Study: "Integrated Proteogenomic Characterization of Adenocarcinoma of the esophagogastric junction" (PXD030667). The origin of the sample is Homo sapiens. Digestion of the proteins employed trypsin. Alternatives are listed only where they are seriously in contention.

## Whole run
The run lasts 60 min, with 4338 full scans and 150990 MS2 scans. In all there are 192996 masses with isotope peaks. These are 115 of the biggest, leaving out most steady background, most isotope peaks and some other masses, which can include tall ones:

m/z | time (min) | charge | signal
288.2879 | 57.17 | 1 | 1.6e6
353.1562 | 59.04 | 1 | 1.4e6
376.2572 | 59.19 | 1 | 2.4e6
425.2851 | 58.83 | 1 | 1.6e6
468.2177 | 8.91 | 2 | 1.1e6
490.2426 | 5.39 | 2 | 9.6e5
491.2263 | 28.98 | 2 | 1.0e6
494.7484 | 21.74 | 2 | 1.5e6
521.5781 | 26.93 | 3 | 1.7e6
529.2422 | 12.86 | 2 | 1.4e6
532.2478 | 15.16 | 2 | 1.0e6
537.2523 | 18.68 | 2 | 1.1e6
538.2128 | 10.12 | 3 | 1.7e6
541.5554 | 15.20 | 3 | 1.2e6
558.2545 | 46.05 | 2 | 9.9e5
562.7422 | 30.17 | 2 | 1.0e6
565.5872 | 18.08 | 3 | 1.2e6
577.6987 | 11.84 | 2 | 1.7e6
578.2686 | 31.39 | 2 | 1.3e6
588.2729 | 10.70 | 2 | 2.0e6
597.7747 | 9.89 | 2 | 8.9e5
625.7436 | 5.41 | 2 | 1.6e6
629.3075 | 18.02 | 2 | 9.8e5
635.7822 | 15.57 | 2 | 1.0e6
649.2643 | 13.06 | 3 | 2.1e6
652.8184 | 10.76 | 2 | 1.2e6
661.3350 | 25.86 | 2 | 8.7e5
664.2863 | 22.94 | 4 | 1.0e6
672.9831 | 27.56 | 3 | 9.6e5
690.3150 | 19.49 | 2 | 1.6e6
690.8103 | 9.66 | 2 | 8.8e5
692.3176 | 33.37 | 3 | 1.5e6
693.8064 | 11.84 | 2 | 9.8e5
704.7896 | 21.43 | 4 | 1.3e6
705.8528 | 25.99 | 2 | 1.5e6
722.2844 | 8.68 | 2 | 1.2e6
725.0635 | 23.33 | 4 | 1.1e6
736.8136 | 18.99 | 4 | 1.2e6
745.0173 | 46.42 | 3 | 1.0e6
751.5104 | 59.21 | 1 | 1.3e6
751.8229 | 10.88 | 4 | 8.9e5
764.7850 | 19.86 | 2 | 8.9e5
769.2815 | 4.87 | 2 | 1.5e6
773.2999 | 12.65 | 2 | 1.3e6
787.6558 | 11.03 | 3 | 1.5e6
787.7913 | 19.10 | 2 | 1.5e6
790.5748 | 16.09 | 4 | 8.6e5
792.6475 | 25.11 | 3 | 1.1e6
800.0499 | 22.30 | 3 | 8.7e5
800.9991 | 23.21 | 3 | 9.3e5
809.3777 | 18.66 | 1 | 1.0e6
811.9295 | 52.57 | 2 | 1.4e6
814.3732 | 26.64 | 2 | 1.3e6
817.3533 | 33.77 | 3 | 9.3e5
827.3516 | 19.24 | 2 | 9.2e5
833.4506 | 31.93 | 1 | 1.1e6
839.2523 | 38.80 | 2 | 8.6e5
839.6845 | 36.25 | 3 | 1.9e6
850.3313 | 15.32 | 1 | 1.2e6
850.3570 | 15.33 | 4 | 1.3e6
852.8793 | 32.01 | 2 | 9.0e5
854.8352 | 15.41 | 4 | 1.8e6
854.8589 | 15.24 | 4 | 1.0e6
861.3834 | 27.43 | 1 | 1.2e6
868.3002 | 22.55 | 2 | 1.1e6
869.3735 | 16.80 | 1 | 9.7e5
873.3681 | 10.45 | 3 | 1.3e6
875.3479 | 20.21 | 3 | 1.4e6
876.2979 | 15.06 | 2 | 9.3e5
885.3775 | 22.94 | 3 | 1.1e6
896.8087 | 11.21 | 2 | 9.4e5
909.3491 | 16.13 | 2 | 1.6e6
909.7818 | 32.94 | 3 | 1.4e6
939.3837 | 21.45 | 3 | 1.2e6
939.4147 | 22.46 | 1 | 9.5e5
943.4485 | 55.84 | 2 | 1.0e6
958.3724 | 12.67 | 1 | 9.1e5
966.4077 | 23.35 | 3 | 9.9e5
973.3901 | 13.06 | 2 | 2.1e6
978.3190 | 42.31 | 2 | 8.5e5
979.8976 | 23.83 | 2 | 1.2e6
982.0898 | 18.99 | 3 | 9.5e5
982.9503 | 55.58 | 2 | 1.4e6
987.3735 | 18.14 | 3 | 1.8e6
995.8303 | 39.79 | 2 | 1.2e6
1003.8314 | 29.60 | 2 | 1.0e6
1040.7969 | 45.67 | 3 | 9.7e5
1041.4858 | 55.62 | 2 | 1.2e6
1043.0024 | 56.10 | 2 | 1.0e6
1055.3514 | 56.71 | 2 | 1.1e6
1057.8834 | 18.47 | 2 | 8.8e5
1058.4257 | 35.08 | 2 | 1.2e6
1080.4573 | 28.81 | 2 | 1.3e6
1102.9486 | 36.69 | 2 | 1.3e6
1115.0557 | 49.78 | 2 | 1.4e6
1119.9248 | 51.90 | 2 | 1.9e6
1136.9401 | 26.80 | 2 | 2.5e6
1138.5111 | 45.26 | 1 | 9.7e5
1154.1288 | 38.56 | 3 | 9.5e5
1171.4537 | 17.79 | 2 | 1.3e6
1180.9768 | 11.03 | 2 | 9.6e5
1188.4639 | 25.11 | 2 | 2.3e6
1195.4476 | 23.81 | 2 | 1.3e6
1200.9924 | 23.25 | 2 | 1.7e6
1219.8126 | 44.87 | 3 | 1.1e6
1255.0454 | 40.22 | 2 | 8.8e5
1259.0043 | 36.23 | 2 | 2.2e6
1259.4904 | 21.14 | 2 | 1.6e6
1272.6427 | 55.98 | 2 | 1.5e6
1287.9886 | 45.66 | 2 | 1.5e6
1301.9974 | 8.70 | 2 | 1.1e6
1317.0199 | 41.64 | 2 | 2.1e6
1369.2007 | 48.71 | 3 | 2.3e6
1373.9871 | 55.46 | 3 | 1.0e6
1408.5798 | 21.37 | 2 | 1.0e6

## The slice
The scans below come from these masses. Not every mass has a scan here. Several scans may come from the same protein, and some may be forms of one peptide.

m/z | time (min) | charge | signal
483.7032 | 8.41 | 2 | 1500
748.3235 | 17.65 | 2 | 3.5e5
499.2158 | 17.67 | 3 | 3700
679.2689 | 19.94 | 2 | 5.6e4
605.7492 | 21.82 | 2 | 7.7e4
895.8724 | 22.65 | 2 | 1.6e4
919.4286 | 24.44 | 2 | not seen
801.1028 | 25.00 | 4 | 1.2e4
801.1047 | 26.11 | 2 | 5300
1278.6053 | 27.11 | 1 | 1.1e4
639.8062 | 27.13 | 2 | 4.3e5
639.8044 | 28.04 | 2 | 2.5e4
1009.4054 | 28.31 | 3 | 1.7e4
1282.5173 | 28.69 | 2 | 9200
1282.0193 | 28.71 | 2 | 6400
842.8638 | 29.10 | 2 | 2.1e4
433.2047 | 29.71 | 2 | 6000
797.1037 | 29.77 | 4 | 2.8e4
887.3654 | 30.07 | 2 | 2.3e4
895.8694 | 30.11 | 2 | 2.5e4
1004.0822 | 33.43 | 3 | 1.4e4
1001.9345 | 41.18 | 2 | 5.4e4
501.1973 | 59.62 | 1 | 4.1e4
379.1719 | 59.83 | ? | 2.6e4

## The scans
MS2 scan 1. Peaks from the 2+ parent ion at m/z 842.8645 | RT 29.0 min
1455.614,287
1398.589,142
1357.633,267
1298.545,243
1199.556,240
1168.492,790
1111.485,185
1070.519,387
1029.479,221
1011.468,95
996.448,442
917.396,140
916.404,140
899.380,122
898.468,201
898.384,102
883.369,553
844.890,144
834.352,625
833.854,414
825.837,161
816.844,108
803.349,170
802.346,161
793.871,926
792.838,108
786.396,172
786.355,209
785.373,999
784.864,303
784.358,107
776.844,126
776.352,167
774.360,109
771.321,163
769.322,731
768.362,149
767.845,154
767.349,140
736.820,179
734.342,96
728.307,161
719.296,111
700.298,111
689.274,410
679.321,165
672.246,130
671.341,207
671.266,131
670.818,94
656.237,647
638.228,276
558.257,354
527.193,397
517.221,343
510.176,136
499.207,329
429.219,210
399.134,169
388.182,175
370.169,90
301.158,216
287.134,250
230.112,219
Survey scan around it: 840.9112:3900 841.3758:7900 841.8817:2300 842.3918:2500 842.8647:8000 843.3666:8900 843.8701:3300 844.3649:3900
Assigned peaks: 230.112 = b2 | 287.134 = b3 | 301.158 = y3-H3PO4 | 370.169 = b4-H2O | 388.182 = b4 | 399.134 = y3 | 429.219 = y4-H3PO4 | 499.207 = b5-H2O | 510.176 = y4-NH3 | 517.221 = b5 | 527.193 = y4 | 558.257 = y5-H3PO4 | 638.228 = y5-H2O | 656.237 = y5 | 671.266 = b7-H2O | 671.341 = y6-H3PO4 | 672.246 = b7-NH3 | 679.321 = y13-H3PO4++ | 689.274 = b7 | 719.296 = y13-H2O++ | 728.307 = y13++ | 769.322 = y6 | 774.360 = a8 | 784.358 = b8-H2O | 793.871 = prec-H3PO4++ | 802.346 = b8 | 833.854 = prec-H2O++ | 834.352 = prec-NH3++ | 883.369 = y7 | 898.384 = b9-H2O | 898.468 = y8-H3PO4 | 899.380 = b9-NH3 | 916.404 = b9 | 996.448 = y8 | 1011.468 = b10-H2O | 1029.479 = b10 | 1070.519 = y10-H3PO4 | 1111.485 = y9 | 1168.492 = y10 | 1199.556 = y11-H3PO4 | 1357.633 = y13-H3PO4 | 1398.589 = y12 | 1455.614 = y13
Peptide: TQGTEGDLNLEQGS[+79.9663]R
Reliability: 99%

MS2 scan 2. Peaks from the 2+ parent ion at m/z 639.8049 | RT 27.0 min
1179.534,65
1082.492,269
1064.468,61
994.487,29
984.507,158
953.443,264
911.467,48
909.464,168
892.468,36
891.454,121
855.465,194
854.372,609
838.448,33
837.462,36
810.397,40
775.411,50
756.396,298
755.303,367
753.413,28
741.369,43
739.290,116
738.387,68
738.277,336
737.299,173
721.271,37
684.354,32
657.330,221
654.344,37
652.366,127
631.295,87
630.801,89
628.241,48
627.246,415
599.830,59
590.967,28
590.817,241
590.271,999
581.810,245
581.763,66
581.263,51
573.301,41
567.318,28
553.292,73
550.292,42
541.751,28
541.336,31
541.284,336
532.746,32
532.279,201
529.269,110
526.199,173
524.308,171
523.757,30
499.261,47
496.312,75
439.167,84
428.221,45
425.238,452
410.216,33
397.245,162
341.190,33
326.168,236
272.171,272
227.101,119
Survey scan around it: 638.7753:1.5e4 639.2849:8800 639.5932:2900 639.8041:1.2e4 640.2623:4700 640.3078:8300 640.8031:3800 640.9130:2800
Assigned peaks: 227.101 = internal-PE | 272.171 = y2 | 326.168 = b3 | 341.190 = y3-H3PO4 | 397.245 = a4 | 425.238 = b4 | 428.221 = y4-H3PO4 | 439.167 = y3 | 496.312 = a5 | 524.308 = b5 | 526.199 = y4 | 529.269 = y5-H3PO4 | 532.746 = y9-H2O++ | 541.284 = y10-H3PO4++ | 541.751 = y9++ | 553.292 = internal-PEVVQ | 581.263 = y10-H2O++ | 581.763 = y10-NH3++ | 590.271 = y10++ | 590.817 = prec-H3PO4++ | 627.246 = y5 | 630.801 = prec-H2O++ | 631.295 = prec-NH3++ | 652.366 = b6 | 654.344 = internal-PEVVQT | 657.330 = y6-H3PO4 | 737.299 = y6-H2O | 738.277 = y6-NH3 | 753.413 = b7 | 755.303 = y6 | 756.396 = y7-H3PO4 | 854.372 = y7 | 855.465 = y8-H3PO4 | 909.464 = b9-H3PO4 | 953.443 = y8 | 984.507 = y9-H3PO4 | 1064.468 = y9-H2O | 1082.492 = y9 | 1179.534 = y10
Peptide: VPEVVQTSS[+79.9663]PR
Reliability: 99%

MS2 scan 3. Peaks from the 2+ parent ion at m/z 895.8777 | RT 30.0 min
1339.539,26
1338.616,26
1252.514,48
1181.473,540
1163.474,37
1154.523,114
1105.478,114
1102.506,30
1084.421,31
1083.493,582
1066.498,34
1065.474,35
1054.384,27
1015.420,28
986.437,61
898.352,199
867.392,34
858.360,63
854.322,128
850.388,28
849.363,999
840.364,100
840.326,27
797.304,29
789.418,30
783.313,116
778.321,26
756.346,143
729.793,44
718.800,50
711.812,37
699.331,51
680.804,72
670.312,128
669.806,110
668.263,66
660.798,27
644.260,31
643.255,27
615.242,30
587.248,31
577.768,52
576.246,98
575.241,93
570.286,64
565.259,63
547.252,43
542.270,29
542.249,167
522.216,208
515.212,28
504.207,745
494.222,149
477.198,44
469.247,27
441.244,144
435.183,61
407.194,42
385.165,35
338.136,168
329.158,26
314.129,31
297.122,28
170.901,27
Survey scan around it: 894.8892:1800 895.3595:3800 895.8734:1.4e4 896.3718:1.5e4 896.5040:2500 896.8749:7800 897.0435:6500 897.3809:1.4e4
Assigned peaks: 338.136 = b3-NH3 | 435.183 = b4-NH3 | 441.244 = y5-H3PO4 | 522.216 = b5-NH3 | 542.249 = y11-H3PO4++ | 570.286 = y6-H3PO4 | 577.768 = y12-H3PO4++ | 643.255 = internal-PTEGEE | 668.263 = y6 | 669.806 = y14-H3PO4++ | 670.312 = y14-H3PO4++ 13C | 699.331 = y7-H3PO4 | 718.800 = y14++ | 756.346 = y8-H3PO4 | 783.313 = y15++ | 797.304 = y7 | 854.322 = y8 | 986.437 = y10-H3PO4 | 1083.493 = y11-H3PO4 | 1084.421 = y10 | 1105.478 = b11-H2O | 1154.523 = y12-H3PO4 | 1163.474 = y11-H2O | 1181.473 = y11 | 1252.514 = b12 | 1338.616 = y14-H3PO4 | 1339.539 = y13
Peptide: QPEPSAPTEGEEAS[+79.9663]GPK
Reliability: 99%

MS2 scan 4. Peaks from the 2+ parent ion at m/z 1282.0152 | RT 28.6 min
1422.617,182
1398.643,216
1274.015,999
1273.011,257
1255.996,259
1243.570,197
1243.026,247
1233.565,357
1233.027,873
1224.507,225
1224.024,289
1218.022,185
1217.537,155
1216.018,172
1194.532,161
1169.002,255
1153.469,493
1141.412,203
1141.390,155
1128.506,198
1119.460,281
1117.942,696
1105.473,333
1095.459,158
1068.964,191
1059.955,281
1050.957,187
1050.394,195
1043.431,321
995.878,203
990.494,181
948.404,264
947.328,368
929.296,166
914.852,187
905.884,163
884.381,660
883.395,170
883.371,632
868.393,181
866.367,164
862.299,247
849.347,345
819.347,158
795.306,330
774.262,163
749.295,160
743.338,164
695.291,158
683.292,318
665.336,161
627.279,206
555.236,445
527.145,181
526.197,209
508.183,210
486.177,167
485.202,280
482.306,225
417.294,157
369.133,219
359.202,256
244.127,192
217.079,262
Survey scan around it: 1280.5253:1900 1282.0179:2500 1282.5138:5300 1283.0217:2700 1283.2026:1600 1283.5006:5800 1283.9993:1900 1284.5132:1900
Assigned peaks: 359.202 = y3 | 508.183 = y4-H2O | 526.197 = y4 | 555.236 = b6 | 683.292 = b7 | 795.306 = b8-NH3 | 849.347 = y8-H3PO4 | 883.371 = b9 | 884.381 = b9 13C | 929.296 = y8-H2O | 947.328 = y8 | 995.878 = y18-H2O++ | 1043.431 = y10-H3PO4 | 1068.964 = y20-H3PO4++ | 1117.942 = y20++ | 1141.412 = y10 | 1153.469 = y21++ | 1169.002 = y22-H3PO4++ | 1233.027 = prec-H3PO4++ | 1273.011 = prec-H2O++ | 1422.617 = b14
Peptide: GAEAPEQEAPEEALGHSSC[+57.0215]SS[+79.9663]PSR
Reliability: 70%
Other contenders: GAEAPEQEAPEEALGHSSC[+57.0215]S[+79.9663]SPSR - 10%
Localization is not certain.

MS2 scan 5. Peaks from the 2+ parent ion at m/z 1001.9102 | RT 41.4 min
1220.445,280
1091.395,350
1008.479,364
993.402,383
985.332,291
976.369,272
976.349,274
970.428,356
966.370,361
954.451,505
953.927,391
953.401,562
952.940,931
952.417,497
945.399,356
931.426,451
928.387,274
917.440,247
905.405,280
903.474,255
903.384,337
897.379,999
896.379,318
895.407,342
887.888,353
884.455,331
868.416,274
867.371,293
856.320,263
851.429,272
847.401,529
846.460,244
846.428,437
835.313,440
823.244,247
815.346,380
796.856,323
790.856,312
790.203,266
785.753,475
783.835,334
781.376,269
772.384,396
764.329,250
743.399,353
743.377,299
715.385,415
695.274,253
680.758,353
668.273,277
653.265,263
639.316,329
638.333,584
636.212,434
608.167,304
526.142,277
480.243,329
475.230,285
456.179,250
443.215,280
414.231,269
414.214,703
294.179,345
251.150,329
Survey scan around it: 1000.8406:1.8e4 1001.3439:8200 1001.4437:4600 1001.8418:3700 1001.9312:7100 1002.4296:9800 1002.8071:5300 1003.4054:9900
Assigned peaks: 294.179 = y2 | 480.243 = y4 | 653.265 = b6-NH3 | 895.407 = b8-NH3 | 903.384 = y16-H3PO4++ | 952.940 = prec-H3PO4++ | 976.369 = y8 | 993.402 = prec-NH3++ | 1091.395 = y9 | 1220.445 = y10
Peptide: VPQEESLEDS[+79.9663]DVDADFK
Reliability: 75%

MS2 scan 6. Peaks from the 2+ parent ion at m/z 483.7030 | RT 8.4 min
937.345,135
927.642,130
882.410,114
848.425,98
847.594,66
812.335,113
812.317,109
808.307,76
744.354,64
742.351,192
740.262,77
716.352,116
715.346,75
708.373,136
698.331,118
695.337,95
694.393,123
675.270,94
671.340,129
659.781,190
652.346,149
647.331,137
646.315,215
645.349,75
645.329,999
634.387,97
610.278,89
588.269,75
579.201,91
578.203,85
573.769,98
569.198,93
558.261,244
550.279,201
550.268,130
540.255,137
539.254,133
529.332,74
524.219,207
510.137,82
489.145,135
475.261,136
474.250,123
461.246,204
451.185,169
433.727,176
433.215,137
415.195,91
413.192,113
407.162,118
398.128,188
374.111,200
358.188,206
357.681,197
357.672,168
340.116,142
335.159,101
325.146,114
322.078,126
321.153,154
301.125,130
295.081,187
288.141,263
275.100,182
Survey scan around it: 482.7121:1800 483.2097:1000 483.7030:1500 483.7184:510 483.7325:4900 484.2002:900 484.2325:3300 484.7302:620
Assigned peaks: 321.153 = b4-H3PO4 | 322.078 = b3 | 357.681 = y7-H3PO4++ | 461.246 = y4 | 645.329 = y6 | 812.335 = y7
Peptide: GPS[+79.9663]PSASQR
Reliability: 99%

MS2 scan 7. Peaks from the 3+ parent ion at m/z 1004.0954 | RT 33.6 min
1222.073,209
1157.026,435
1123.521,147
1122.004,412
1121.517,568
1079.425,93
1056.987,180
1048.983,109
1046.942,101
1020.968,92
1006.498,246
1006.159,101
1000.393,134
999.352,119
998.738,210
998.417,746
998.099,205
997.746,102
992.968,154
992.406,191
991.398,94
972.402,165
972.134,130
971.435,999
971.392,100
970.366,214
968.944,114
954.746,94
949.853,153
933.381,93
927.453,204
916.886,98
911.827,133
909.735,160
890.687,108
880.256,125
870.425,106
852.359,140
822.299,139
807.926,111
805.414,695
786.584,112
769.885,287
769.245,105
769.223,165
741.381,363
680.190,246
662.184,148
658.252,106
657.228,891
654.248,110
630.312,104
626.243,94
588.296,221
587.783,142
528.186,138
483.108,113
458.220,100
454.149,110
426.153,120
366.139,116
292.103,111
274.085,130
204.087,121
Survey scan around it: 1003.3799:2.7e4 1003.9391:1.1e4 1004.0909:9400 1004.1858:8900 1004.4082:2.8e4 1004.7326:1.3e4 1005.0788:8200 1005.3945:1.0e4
Assigned peaks: 483.108 = b4 | 587.783 = y10++ | 680.190 = b6-H2O | 741.381 = y13++ | 769.245 = b7 | 769.885 = y14++ | 805.414 = y15++ | 880.256 = b8-H2O | 971.435 = prec-H3PO4+++ | 998.099 = prec-H2O+++ | 998.417 = prec-NH3+++ | 1056.987 = y19++ | 1121.517 = y20++ | 1157.026 = y21++
Peptide: EGS[+79.9663]ESQAEEMNEAGPPLEANTETRPEK
Reliability: 80%
Other contenders: EGSES[+79.9663]QAEEMNEAGPPLEANTETRPEK - 10%
Localization is not certain.

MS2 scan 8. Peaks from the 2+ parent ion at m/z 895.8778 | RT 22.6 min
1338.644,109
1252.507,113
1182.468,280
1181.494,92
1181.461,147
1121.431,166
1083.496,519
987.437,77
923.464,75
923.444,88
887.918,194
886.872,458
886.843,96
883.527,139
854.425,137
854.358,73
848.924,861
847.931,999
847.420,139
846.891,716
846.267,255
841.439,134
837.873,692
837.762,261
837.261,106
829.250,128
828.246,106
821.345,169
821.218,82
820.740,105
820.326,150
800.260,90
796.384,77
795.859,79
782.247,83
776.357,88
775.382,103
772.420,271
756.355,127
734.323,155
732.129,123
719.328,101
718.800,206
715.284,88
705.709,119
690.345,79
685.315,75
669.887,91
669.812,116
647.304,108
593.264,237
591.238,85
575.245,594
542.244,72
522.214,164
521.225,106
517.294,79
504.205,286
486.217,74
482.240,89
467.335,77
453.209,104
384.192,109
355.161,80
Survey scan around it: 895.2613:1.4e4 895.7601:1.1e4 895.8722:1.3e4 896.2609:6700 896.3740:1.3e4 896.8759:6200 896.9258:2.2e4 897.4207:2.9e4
Assigned peaks: 355.161 = b3 | 522.214 = b5-NH3 | 591.238 = y11++ | 669.812 = y14-H3PO4++ | 718.800 = y14++ | 756.355 = y8-H3PO4 | 846.891 = prec-H3PO4++ | 886.872 = prec-H2O++ | 1083.496 = y11-H3PO4 | 1181.461 = y11 | 1252.507 = y12
Peptide: QPEPSAPTEGEEAS[+79.9663]GPK
Reliability: 80%
Other contenders: QPEPSAPT[+79.9663]EGEEASGPK - 5%
Localization is not certain.

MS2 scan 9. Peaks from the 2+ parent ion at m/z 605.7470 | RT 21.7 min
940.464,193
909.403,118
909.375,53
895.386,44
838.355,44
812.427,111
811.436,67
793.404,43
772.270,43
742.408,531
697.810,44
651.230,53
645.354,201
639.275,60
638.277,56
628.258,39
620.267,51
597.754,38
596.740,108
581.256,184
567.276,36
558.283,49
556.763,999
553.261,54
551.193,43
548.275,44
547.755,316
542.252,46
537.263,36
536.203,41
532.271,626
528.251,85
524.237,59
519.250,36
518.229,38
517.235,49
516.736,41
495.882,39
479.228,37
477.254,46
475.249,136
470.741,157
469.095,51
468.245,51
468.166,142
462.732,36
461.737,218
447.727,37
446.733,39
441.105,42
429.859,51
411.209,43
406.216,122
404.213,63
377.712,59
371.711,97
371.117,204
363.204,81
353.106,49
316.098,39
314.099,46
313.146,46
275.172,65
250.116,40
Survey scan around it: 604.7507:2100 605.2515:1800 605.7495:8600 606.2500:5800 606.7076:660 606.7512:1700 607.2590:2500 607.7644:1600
Assigned peaks: 275.172 = y3 | 371.117 = b4-H3PO4 | 371.711 = y8++ | 404.213 = y4 | 406.216 = y9-H3PO4++ | 468.166 = b5-H3PO4 | 468.245 = internal-PLGAE | 469.095 = b4 | 470.741 = y10-H3PO4++ | 475.249 = y5 | 528.251 = y11-H3PO4++ | 532.271 = y6 | 556.763 = prec-H3PO4++ | 581.256 = b6-H3PO4 | 596.740 = prec-H2O++ | 638.277 = b7-H3PO4 | 645.354 = y7 | 742.408 = y8 | 838.355 = b9-H3PO4 | 909.403 = y9 | 940.464 = y10-H3PO4
Peptide: GDES[+79.9663]PLGAEGAK
Reliability: 99%

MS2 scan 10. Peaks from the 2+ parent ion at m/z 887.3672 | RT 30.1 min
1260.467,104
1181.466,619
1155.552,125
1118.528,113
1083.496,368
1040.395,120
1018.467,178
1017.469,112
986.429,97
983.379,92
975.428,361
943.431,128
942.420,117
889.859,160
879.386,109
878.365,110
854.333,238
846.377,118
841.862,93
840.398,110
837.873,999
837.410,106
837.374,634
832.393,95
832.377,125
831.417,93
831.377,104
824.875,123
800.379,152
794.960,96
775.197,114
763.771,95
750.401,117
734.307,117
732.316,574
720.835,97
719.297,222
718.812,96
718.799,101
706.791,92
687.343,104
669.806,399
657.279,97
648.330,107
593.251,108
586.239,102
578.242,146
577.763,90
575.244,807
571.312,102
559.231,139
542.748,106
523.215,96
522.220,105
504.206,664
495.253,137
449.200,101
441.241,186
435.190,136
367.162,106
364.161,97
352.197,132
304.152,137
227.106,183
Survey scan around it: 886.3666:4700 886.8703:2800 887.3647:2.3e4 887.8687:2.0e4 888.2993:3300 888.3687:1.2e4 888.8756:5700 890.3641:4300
Relative to scan 3, the neutral mass is about 17.02 Da lighter. The peaks in common include that scan's y8, y11 and y14++.
Assigned peaks: 435.190 = b4 | 441.241 = y5-H3PO4 | 504.206 = b5-H2O | 522.220 = b5 | 575.244 = b6-H2O | 577.763 = y12-H3PO4++ | 593.251 = b6 | 669.806 = y14-H3PO4++ | 718.799 = y14++ | 854.333 = y8 | 878.365 = prec-H2O++ | 983.379 = y9 | 986.429 = y10-H3PO4 | 1083.496 = y11-H3PO4 | 1181.466 = y11
Peptide: [-17.0265]-QPEPSAPTEGEEAS[+79.9663]GPK
Reliability: 99%

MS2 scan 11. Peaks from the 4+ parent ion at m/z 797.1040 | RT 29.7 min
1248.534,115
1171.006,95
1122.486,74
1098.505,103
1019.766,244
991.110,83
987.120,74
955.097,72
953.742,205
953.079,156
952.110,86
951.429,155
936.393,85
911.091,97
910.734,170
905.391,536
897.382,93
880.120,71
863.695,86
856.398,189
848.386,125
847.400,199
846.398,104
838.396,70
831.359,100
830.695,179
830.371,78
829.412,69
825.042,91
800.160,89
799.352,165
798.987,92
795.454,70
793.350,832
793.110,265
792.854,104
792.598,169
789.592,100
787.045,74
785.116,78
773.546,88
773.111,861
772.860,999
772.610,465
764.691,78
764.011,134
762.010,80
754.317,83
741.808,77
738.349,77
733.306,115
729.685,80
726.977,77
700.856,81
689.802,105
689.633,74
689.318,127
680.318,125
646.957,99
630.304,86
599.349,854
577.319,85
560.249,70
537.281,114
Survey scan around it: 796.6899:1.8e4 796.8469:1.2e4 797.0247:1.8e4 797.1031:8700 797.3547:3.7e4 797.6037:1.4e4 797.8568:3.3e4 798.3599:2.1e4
Assigned peaks: 560.249 = b11++ | 599.349 = y5 | 689.633 = y18+++ | 733.306 = b7 | 772.610 = prec-H3PO4++++ | 772.860 = prec-H3PO4++++ 13C | 773.111 = prec-H3PO4++++ 13C2 | 792.598 = prec-H2O++++ | 792.854 = prec-NH3++++ | 793.110 = prec-NH3++++ 13C | 846.398 = b8 | 856.398 = y16-H3PO4++ | 897.382 = y7 | 905.391 = y16++ | 953.079 = y26+++ | 1019.766 = y28+++ | 1248.534 = b12
Peptide: KAEESMGIGSEEKPGTGRDEAEMS[+79.9663]PVVER
Reliability: 90%

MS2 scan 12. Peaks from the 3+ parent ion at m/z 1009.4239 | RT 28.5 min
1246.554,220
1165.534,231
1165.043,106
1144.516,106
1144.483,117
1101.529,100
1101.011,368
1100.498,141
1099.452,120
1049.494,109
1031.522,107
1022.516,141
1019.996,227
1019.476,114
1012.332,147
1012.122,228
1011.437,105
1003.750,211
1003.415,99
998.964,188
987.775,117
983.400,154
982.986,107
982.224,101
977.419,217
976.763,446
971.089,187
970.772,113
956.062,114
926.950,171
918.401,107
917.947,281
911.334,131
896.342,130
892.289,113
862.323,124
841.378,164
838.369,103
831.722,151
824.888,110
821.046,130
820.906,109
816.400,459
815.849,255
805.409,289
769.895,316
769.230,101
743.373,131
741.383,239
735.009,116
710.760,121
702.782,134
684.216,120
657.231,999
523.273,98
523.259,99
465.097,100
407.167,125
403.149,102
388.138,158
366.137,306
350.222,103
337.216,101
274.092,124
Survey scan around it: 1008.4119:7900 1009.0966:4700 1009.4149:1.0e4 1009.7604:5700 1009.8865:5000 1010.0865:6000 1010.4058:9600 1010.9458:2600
Assigned peaks: 403.149 = b4 | 523.273 = y9++ | 741.383 = y13++ | 769.230 = b7 | 769.895 = y14++ | 805.409 = y15++ | 917.947 = y17-H2O++ | 926.950 = y17++ | 976.763 = prec-H3PO4+++ | 1003.415 = prec-H2O+++ | 1003.750 = prec-NH3+++ | 1165.043 = y21++
Peptide: EGSES[+79.9663]QAEEM[+15.9949]NEAGPPLEANTETRPEK
Reliability: 60%
Other contenders: EGS[+79.9663]ESQAEEM[+15.9949]NEAGPPLEANTETRPEK - 30%
Localization is not certain.

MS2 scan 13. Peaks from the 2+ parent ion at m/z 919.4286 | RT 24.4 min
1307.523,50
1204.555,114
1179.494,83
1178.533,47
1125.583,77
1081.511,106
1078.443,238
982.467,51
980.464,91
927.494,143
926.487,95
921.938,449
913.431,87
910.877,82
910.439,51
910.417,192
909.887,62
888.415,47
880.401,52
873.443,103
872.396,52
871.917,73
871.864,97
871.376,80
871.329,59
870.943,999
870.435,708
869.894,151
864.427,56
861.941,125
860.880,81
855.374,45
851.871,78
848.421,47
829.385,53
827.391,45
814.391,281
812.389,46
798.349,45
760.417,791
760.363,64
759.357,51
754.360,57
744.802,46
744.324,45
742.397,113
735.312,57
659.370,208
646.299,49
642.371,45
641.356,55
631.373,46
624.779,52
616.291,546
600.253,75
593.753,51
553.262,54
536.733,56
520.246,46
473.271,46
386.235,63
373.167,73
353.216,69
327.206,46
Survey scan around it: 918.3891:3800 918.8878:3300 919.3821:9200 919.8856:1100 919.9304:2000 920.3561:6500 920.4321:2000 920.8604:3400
Assigned peaks: 373.167 = y3-NH3 | 386.235 = b4 | 473.271 = b5 | 616.291 = y5 | 631.373 = a7 | 641.356 = b7-H2O | 659.370 = b7 | 760.417 = b8 | 814.391 = y7 | 855.374 = y16++ | 870.435 = prec-H3PO4++ | 870.943 = prec-H3PO4++ 13C | 910.417 = prec-H2O++ | 926.487 = b10-H3PO4 | 980.464 = y9-H3PO4 | 1078.443 = y9 | 1081.511 = y10-H3PO4 | 1179.494 = y10 | 1204.555 = b12-H2O
Peptide: KGSLSSVTPS[+79.9663]PTPENEK
Reliability: 90%

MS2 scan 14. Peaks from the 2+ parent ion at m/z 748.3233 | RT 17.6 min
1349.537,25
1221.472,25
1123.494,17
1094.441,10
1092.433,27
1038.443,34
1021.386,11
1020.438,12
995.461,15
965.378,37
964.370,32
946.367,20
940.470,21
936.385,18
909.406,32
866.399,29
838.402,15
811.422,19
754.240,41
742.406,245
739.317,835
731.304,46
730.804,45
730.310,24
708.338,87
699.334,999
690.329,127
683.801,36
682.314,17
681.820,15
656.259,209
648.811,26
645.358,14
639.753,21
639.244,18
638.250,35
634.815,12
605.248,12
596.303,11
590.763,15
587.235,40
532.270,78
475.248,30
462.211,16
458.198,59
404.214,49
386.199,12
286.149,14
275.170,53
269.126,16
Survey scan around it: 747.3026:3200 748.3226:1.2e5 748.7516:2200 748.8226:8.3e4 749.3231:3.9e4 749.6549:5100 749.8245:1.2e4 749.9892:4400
Compared with scan 9, the neutral mass is about 285.15 Da heavier. The peaks in common include that scan's y3, y4, y5, y6, y7, y8 and y9. Moved by the same mass: scan 9's b4 to 754.240 (b6 here).
Assigned peaks: 269.126 = b2-NH3 | 275.170 = y3 | 286.149 = b2 | 386.199 = y4-H2O | 404.214 = y4 | 458.198 = b4 | 462.211 = b9-H3PO4++ | 475.248 = y5 | 532.270 = y6 | 587.235 = b5 | 590.763 = b12-H3PO4++ | 634.815 = y13-H3PO4++ | 639.753 = b12++ | 645.358 = y7 | 656.259 = b6-H3PO4 | 683.801 = y13++ | 699.334 = prec-H3PO4++ | 739.317 = prec-H2O++ | 742.406 = y8 | 754.240 = b6 | 811.422 = y9-H3PO4 | 866.399 = b8-H3PO4 | 909.406 = y9 | 940.470 = y10-H3PO4 | 946.367 = b8-H2O | 964.370 = b8 | 965.378 = b8 13C | 1020.438 = y10-H2O | 1021.386 = b9 | 1038.443 = y10 | 1092.433 = b10 | 1123.494 = b11-H3PO4 | 1221.472 = b11 | 1349.537 = b13
Peptide: ERGDES[+79.9663]PLGAEGAK
Reliability: 99%

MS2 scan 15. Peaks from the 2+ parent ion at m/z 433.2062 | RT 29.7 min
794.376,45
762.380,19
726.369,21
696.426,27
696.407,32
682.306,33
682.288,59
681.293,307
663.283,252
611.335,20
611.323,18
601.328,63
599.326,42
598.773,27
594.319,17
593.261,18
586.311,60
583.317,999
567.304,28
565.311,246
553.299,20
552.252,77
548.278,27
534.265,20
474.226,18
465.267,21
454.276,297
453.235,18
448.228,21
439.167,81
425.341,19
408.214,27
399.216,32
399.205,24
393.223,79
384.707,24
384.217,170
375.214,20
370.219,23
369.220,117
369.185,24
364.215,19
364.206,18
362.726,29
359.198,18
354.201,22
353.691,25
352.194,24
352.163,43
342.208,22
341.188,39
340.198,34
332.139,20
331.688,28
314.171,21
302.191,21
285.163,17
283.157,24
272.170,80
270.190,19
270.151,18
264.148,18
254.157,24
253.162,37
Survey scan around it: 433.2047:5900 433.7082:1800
Assigned peaks: 272.170 = y2 | 314.171 = b3 | 341.188 = y3-H3PO4 | 384.217 = prec-H3PO4++ | 439.167 = y3 | 454.276 = y4-H3PO4 | 552.252 = y4 | 583.317 = y5-H3PO4 | 663.283 = y5-H2O | 681.293 = y5 | 696.407 = y6-H3PO4 | 794.376 = y6
Peptide: ALEIS[+79.9663]PR
Reliability: 99%

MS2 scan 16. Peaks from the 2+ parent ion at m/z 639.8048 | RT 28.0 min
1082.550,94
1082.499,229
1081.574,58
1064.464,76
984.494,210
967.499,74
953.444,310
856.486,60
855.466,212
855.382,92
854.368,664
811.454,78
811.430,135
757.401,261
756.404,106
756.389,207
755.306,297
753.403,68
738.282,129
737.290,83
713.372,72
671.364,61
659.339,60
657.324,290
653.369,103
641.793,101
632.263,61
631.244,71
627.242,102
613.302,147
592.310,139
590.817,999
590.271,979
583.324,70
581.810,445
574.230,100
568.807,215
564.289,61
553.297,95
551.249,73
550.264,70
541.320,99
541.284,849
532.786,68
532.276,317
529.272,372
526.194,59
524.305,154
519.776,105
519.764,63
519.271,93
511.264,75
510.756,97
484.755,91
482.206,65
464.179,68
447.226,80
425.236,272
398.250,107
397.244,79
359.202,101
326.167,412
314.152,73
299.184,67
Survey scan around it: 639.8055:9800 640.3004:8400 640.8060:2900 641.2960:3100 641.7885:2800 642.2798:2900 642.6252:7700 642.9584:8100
The same precursor as scan 2. A modification may sit on another residue here, which would move the fragments between the two sites. Recurring here: scan 2's b7, y4, y5, y6, y7, y8, y9 and y10++.
Assigned peaks: 326.167 = b3 | 359.202 = y3 | 397.244 = a4 | 425.236 = b4 | 524.305 = b5 | 526.194 = y4 | 529.272 = y5-H3PO4 | 541.284 = y10-H3PO4++ | 553.297 = internal-PEVVQ | 590.271 = y10++ | 590.817 = prec-H3PO4++ | 627.242 = y5 | 657.324 = y6-H3PO4 | 737.290 = y6-H2O | 738.282 = y6-NH3 | 753.403 = b7 | 755.306 = y6 | 756.404 = y7-H3PO4 | 854.368 = y7 | 855.466 = y8-H3PO4 | 953.444 = y8 | 984.494 = y9-H3PO4 | 1064.464 = y9-H2O | 1081.574 = y10-H3PO4 | 1082.499 = y9
Peptide: VPEVVQTS[+79.9663]SPR
Reliability: 75%
Other contenders: VPEVVQTSS[+79.9663]PR - 20%
Localization is not certain.

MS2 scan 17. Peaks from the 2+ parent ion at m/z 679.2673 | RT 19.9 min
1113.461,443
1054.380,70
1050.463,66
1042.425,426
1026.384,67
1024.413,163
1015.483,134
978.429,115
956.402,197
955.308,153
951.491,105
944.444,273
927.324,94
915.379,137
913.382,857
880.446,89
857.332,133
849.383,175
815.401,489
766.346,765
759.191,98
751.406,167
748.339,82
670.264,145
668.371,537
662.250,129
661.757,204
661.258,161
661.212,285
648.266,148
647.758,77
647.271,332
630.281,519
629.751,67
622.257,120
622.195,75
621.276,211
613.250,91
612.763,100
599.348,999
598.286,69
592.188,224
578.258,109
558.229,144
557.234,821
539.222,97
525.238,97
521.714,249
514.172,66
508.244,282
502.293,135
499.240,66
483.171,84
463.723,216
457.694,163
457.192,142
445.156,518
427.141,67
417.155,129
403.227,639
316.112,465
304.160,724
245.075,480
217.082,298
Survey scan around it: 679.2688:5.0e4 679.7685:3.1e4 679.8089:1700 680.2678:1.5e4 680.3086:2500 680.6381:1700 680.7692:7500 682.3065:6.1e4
Assigned peaks: 217.082 = a2 | 245.075 = b2 | 304.160 = y2 | 316.112 = b3 | 403.227 = y3 | 427.141 = b4-H2O | 445.156 = b4 | 457.192 = y7++ | 457.694 = y7++ 13C | 502.293 = y4 | 508.244 = y9-H3PO4++ | 521.714 = y8++ | 525.238 = y9-CH4SO++ | 557.234 = y9++ | 592.188 = b5 | 599.348 = y5 | 613.250 = y10-NH3++ | 630.281 = prec-H3PO4++ | 647.271 = prec-CH4SO++ | 661.212 = b6-H3PO4 | 668.371 = y6-H3PO4 | 670.264 = prec-H2O++ | 748.339 = y6-H2O | 759.191 = b6 | 766.346 = y6 | 815.401 = y7-H3PO4 | 849.383 = y7-CH4SO | 857.332 = b8-H3PO4 | 913.382 = y7 | 944.444 = y8-H3PO4 | 955.308 = b8 | 956.402 = b9-H3PO4 | 978.429 = y8-CH4SO | 1015.483 = y9-H3PO4 | 1024.413 = y8-H2O | 1026.384 = a9 | 1042.425 = y8 | 1054.380 = b9 | 1113.461 = y9
Peptide: DEAEM[+15.9949]S[+79.9663]PVVER
Reliability: 99%

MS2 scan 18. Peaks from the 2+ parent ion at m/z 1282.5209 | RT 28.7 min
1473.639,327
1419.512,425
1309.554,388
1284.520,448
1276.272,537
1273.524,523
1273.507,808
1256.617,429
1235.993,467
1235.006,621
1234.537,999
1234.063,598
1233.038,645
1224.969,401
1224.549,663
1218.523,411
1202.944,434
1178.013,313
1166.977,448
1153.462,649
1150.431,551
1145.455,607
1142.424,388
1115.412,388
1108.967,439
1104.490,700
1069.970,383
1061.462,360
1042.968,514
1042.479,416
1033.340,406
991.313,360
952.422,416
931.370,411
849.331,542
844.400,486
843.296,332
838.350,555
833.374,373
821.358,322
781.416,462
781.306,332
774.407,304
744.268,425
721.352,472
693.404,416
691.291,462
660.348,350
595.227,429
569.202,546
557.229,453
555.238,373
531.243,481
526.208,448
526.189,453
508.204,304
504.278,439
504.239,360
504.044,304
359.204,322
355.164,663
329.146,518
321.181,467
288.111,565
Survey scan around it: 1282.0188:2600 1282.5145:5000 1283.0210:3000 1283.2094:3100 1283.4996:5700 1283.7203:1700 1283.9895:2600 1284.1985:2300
Assigned peaks: 329.146 = b4 | 355.164 = internal-PEQ | 359.204 = y3 | 526.208 = y4 | 555.238 = b6 | 595.227 = y5-H2O | 1104.490 = y21-H3PO4++ | 1108.967 = y20-H2O++ | 1153.462 = y21++ | 1233.038 = prec-H3PO4++ | 1273.507 = prec-NH3++ | 1309.554 = b13
Peptide: GAEAPEQEAPEEALGHSSC[+57.0215]SS[+79.9663]PSR picked at isotope +1
Reliability: 20%
Other contenders: GAEAPEQEAPEEALGHS[+79.9663]SC[+57.0215]SSPSR picked at isotope +1 - 15%; GAEAPEQEAPEEALGHSS[+79.9663]C[+57.0215]SSPSR picked at isotope +1 - 10%; GAEAPEQEAPEEALGHSSC[+57.0215]S[+79.9663]SPSR picked at isotope +1 - 5%
Localization is not certain.

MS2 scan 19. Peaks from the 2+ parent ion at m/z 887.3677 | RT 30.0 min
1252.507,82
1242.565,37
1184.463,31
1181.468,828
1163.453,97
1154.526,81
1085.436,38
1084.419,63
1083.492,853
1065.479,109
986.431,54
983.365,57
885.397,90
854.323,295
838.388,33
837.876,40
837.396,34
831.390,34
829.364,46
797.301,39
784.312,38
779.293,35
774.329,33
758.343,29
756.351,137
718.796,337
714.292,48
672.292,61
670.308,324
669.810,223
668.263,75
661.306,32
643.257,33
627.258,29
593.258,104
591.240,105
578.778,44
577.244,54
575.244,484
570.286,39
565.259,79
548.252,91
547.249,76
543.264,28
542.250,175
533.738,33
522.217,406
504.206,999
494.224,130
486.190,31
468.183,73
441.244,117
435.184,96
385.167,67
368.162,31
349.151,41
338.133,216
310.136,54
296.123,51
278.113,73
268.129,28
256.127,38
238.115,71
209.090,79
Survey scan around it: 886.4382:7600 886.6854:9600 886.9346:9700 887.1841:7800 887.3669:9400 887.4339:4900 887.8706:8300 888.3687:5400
The same precursor as scan 10 and at about the same time. Shared peaks include scan 10's b4, b5, b6, y8, y9, y11 and y14++.
Assigned peaks: 209.090 = b2 | 238.115 = internal-PSA-H2O | 256.127 = internal-PSA | 310.136 = a3 | 338.133 = b3 | 385.167 = internal-EPSA | 435.184 = b4 | 441.244 = y5-H3PO4 | 468.183 = y4 | 494.224 = a5 | 504.206 = b5-H2O | 522.217 = b5 | 542.250 = y11-H3PO4++ | 565.259 = a6 | 570.286 = y6-H3PO4 | 575.244 = b6-H2O | 591.240 = y11++ | 593.258 = b6 | 643.257 = internal-PTEGEE | 668.263 = y6 | 669.810 = y14-H3PO4++ | 670.308 = y14-H3PO4++ 13C | 672.292 = b7-H2O | 718.796 = y14++ | 756.351 = y8-H3PO4 | 774.329 = b8-NH3 | 779.293 = y7-H2O | 797.301 = y7 | 854.323 = y8 | 885.397 = y9-H3PO4 | 983.365 = y9 | 986.431 = y10-H3PO4 | 1083.492 = y11-H3PO4 | 1084.419 = y10 | 1154.526 = y12-H3PO4 | 1163.453 = y11-H2O | 1181.468 = y11 | 1252.507 = y12
Peptide: [-17.0265]-QPEPSAPTEGEEAS[+79.9663]GPK
Reliability: 99%

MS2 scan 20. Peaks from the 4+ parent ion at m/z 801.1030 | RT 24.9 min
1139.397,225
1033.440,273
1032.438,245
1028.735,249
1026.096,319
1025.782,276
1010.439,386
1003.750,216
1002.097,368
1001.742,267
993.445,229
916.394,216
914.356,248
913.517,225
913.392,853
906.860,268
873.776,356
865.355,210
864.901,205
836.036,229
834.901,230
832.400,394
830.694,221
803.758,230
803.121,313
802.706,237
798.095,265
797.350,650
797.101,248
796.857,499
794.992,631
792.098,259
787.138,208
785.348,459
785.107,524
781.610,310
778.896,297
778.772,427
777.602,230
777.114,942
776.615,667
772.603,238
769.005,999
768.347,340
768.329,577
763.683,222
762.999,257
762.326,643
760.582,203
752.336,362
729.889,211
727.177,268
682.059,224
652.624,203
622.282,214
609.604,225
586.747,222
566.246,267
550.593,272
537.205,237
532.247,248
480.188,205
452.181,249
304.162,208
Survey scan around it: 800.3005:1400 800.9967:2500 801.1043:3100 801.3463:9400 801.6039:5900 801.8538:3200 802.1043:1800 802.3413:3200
Assigned peaks: 304.162 = y2 | 763.683 = b22+++ | 776.615 = prec-H3PO4++++ | 785.107 = prec-CH4SO++++ | 796.857 = prec-NH3++++ | 797.101 = prec-NH3++++ 13C | 797.350 = prec-NH3++++ 13C2 | 913.392 = y7 | 1033.440 = y18-NH3++
Peptide: KAEESMGIGSEEKPGTGRDEAEM[+15.9949]S[+79.9663]PVVER
Reliability: 15%
Other contenders: KAEES[+79.9663]MGIGSEEKPGTGRDEAEM[+15.9949]SPVVER - 15%; KAEESMGIGSEEKPGT[+79.9663]GRDEAEM[+15.9949]SPVVER - 10%
Localization is not certain.

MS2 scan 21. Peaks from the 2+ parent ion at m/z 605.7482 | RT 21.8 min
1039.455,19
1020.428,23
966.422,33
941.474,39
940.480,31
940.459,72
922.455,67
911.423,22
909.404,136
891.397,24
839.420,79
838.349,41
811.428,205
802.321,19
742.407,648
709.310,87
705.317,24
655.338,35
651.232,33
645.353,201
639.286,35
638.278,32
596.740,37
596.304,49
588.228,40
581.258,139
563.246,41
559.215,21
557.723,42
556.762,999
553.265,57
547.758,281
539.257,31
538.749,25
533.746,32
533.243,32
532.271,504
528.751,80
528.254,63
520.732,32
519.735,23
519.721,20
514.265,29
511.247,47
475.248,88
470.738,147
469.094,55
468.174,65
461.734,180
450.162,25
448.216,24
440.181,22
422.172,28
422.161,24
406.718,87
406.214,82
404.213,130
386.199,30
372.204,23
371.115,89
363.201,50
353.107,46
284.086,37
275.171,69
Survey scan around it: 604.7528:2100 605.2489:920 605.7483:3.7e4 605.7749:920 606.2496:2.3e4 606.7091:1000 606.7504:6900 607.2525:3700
The same precursor as scan 9 and at about the same time. Shared peaks include that scan's b4, y3, y4, y5, y6, y7, y8 and y9.
Assigned peaks: 275.171 = y3 | 284.086 = b3-H2O | 371.115 = b4-H3PO4 | 386.199 = y4-H2O | 404.213 = y4 | 406.214 = y9-H3PO4++ | 468.174 = b5-H3PO4 | 469.094 = b4 | 470.738 = y10-H3PO4++ | 475.248 = y5 | 514.265 = y6-H2O | 528.254 = y11-H3PO4++ | 528.751 = y11-H3PO4++ 13C | 532.271 = y6 | 556.762 = prec-H3PO4++ | 581.258 = b6-H3PO4 | 596.740 = prec-H2O++ | 638.278 = b7-H3PO4 | 645.353 = y7 | 709.310 = b8-H3PO4 | 742.407 = y8 | 811.428 = y9-H3PO4 | 838.349 = b9-H3PO4 | 891.397 = y9-H2O | 909.404 = y9 | 940.480 = y10-H3PO4 | 966.422 = b11-H3PO4 | 1020.428 = y10-H2O
Peptide: GDES[+79.9663]PLGAEGAK
Reliability: 99%

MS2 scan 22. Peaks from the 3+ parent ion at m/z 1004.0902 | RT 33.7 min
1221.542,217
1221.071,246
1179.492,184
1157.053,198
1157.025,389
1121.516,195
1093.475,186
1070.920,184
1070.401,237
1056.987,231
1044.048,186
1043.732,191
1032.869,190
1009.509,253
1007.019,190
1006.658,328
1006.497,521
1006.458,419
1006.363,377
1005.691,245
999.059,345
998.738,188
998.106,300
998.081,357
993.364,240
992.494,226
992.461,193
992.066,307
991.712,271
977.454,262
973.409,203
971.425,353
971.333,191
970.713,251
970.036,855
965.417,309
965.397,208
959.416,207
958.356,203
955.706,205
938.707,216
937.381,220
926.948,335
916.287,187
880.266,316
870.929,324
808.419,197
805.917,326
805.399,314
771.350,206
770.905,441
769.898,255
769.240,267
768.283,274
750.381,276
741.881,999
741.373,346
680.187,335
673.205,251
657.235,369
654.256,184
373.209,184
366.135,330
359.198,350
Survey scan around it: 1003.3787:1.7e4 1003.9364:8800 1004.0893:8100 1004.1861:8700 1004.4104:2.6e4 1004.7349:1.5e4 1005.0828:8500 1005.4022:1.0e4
Assigned peaks: 373.209 = y3 | 680.187 = b6-H2O | 741.373 = y13++ | 769.240 = b7 | 769.898 = y14++ | 805.399 = y15++ | 880.266 = b8-H2O | 926.948 = y17++ | 971.425 = prec-H3PO4+++ | 992.461 = y18++ | 998.081 = prec-H2O+++ | 1056.987 = y19++ | 1121.516 = y20++ | 1157.025 = y21++ | 1221.071 = y22++
Peptide: EGS[+79.9663]ESQAEEMNEAGPPLEANTETRPEK
Reliability: 70%
Other contenders: EGSES[+79.9663]QAEEMNEAGPPLEANTETRPEK - 20%
Localization is not certain.

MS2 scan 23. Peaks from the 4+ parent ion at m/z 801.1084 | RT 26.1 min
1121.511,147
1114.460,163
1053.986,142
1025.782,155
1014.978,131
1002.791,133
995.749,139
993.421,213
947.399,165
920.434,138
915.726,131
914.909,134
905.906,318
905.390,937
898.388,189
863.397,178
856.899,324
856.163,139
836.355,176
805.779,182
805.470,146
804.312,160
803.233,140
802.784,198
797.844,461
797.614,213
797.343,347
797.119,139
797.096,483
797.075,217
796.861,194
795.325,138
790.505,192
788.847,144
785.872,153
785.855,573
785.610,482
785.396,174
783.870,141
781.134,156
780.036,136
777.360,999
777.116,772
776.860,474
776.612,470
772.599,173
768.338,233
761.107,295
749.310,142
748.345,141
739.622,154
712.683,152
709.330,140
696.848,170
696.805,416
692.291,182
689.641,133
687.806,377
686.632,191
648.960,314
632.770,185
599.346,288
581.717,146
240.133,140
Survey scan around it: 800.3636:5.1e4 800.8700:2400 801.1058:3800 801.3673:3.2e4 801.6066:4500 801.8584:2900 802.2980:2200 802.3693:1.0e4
Relative to scan 11, this peptide measures about 16.02 Da heavier. The peaks in common include scan 11's y5, y16++ and y18+++. Moved by the same mass: scan 11's b7 to 749.310.
Assigned peaks: 599.346 = y5 | 632.770 = b12++ | 687.806 = b13-H2O++ | 689.641 = y18+++ | 692.291 = b6 | 749.310 = b7 | 776.612 = prec-H3PO4++++ | 776.860 = prec-H3PO4++++ 13C | 777.116 = prec-H3PO4++++ 13C2 | 777.360 = prec-H3PO4++++ 13C3 | 905.390 = y16++ | 1121.511 = y21-H3PO4++
Peptide: KAEESM[+15.9949]GIGSEEKPGTGRDEAEMS[+79.9663]PVVER
Reliability: 85%

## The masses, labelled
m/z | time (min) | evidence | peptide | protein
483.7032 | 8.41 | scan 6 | GPS[+79.9663]PSASQR | SLX4
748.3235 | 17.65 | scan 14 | ERGDES[+79.9663]PLGAEGAK | PALM3
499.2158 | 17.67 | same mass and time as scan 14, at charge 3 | ERGDES[+79.9663]PLGAEGAK | PALM3
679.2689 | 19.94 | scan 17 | DEAEM[+15.9949]S[+79.9663]PVVER | PALM3
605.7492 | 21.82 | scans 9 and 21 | GDES[+79.9663]PLGAEGAK | PALM3
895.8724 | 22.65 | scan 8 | QPEPSAPTEGEEAS[+79.9663]GPK (site uncertain) | PALM3
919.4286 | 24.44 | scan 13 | KGSLSSVTPS[+79.9663]PTPENEK | APBB2
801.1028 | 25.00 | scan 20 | KAEESMGIGSEEKPGTGRDEAEM[+15.9949]S[+79.9663]PVVER (only a guess) | PALM3, if the peptide is right
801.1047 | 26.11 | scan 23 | KAEESM[+15.9949]GIGSEEKPGTGRDEAEMS[+79.9663]PVVER | PALM3
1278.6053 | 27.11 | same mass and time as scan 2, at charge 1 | VPEVVQTSS[+79.9663]PR | PALM3
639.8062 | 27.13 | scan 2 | VPEVVQTSS[+79.9663]PR | PALM3
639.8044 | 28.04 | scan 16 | VPEVVQTS[+79.9663]SPR (site uncertain) | PALM3
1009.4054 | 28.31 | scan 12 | EGSES[+79.9663]QAEEM[+15.9949]NEAGPPLEANTETRPEK (site uncertain) | PALM3
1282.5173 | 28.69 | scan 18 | GAEAPEQEAPEEALGHSSC[+57.0215]SS[+79.9663]PSR picked at isotope +1 (only a guess) | SLX4, if the peptide is right
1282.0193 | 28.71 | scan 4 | GAEAPEQEAPEEALGHSSC[+57.0215]SS[+79.9663]PSR (uncertain) | SLX4, if the peptide is right
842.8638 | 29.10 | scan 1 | TQGTEGDLNLEQGS[+79.9663]R | PALM3
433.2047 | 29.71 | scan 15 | ALEIS[+79.9663]PR | SLX4
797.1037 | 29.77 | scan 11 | KAEESMGIGSEEKPGTGRDEAEMS[+79.9663]PVVER | PALM3
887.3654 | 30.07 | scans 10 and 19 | [-17.0265]-QPEPSAPTEGEEAS[+79.9663]GPK | PALM3
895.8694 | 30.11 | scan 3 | QPEPSAPTEGEEAS[+79.9663]GPK | PALM3
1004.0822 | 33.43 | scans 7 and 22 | EGS[+79.9663]ESQAEEMNEAGPPLEANTETRPEK (site uncertain) | PALM3
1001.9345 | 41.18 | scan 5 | VPQEESLEDS[+79.9663]DVDADFK (uncertain) | KPNA3, if the peptide is right
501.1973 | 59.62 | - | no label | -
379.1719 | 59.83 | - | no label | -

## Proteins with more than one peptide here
- Scans 1, 2, 3, 7, 8, 9, 10, 11, 12, 14, 16, 17, 19, 21, 22 and 23: 8 peptides of Paralemmin-3 (PALM3, A6NDB9). These scans cover residues 295-305, 370-383, 397-425, 531-572 and 647-663 of its 673 residues. Scan 20 may belong here too.
- Scans 6 and 15: 2 peptides of Structure-specific endonuclease subunit SLX4 (SLX4, Q8IY92). These scans cover residues 599-607 and 1181-1187 of its 1834 residues. Scans 4 and 18 may belong here too.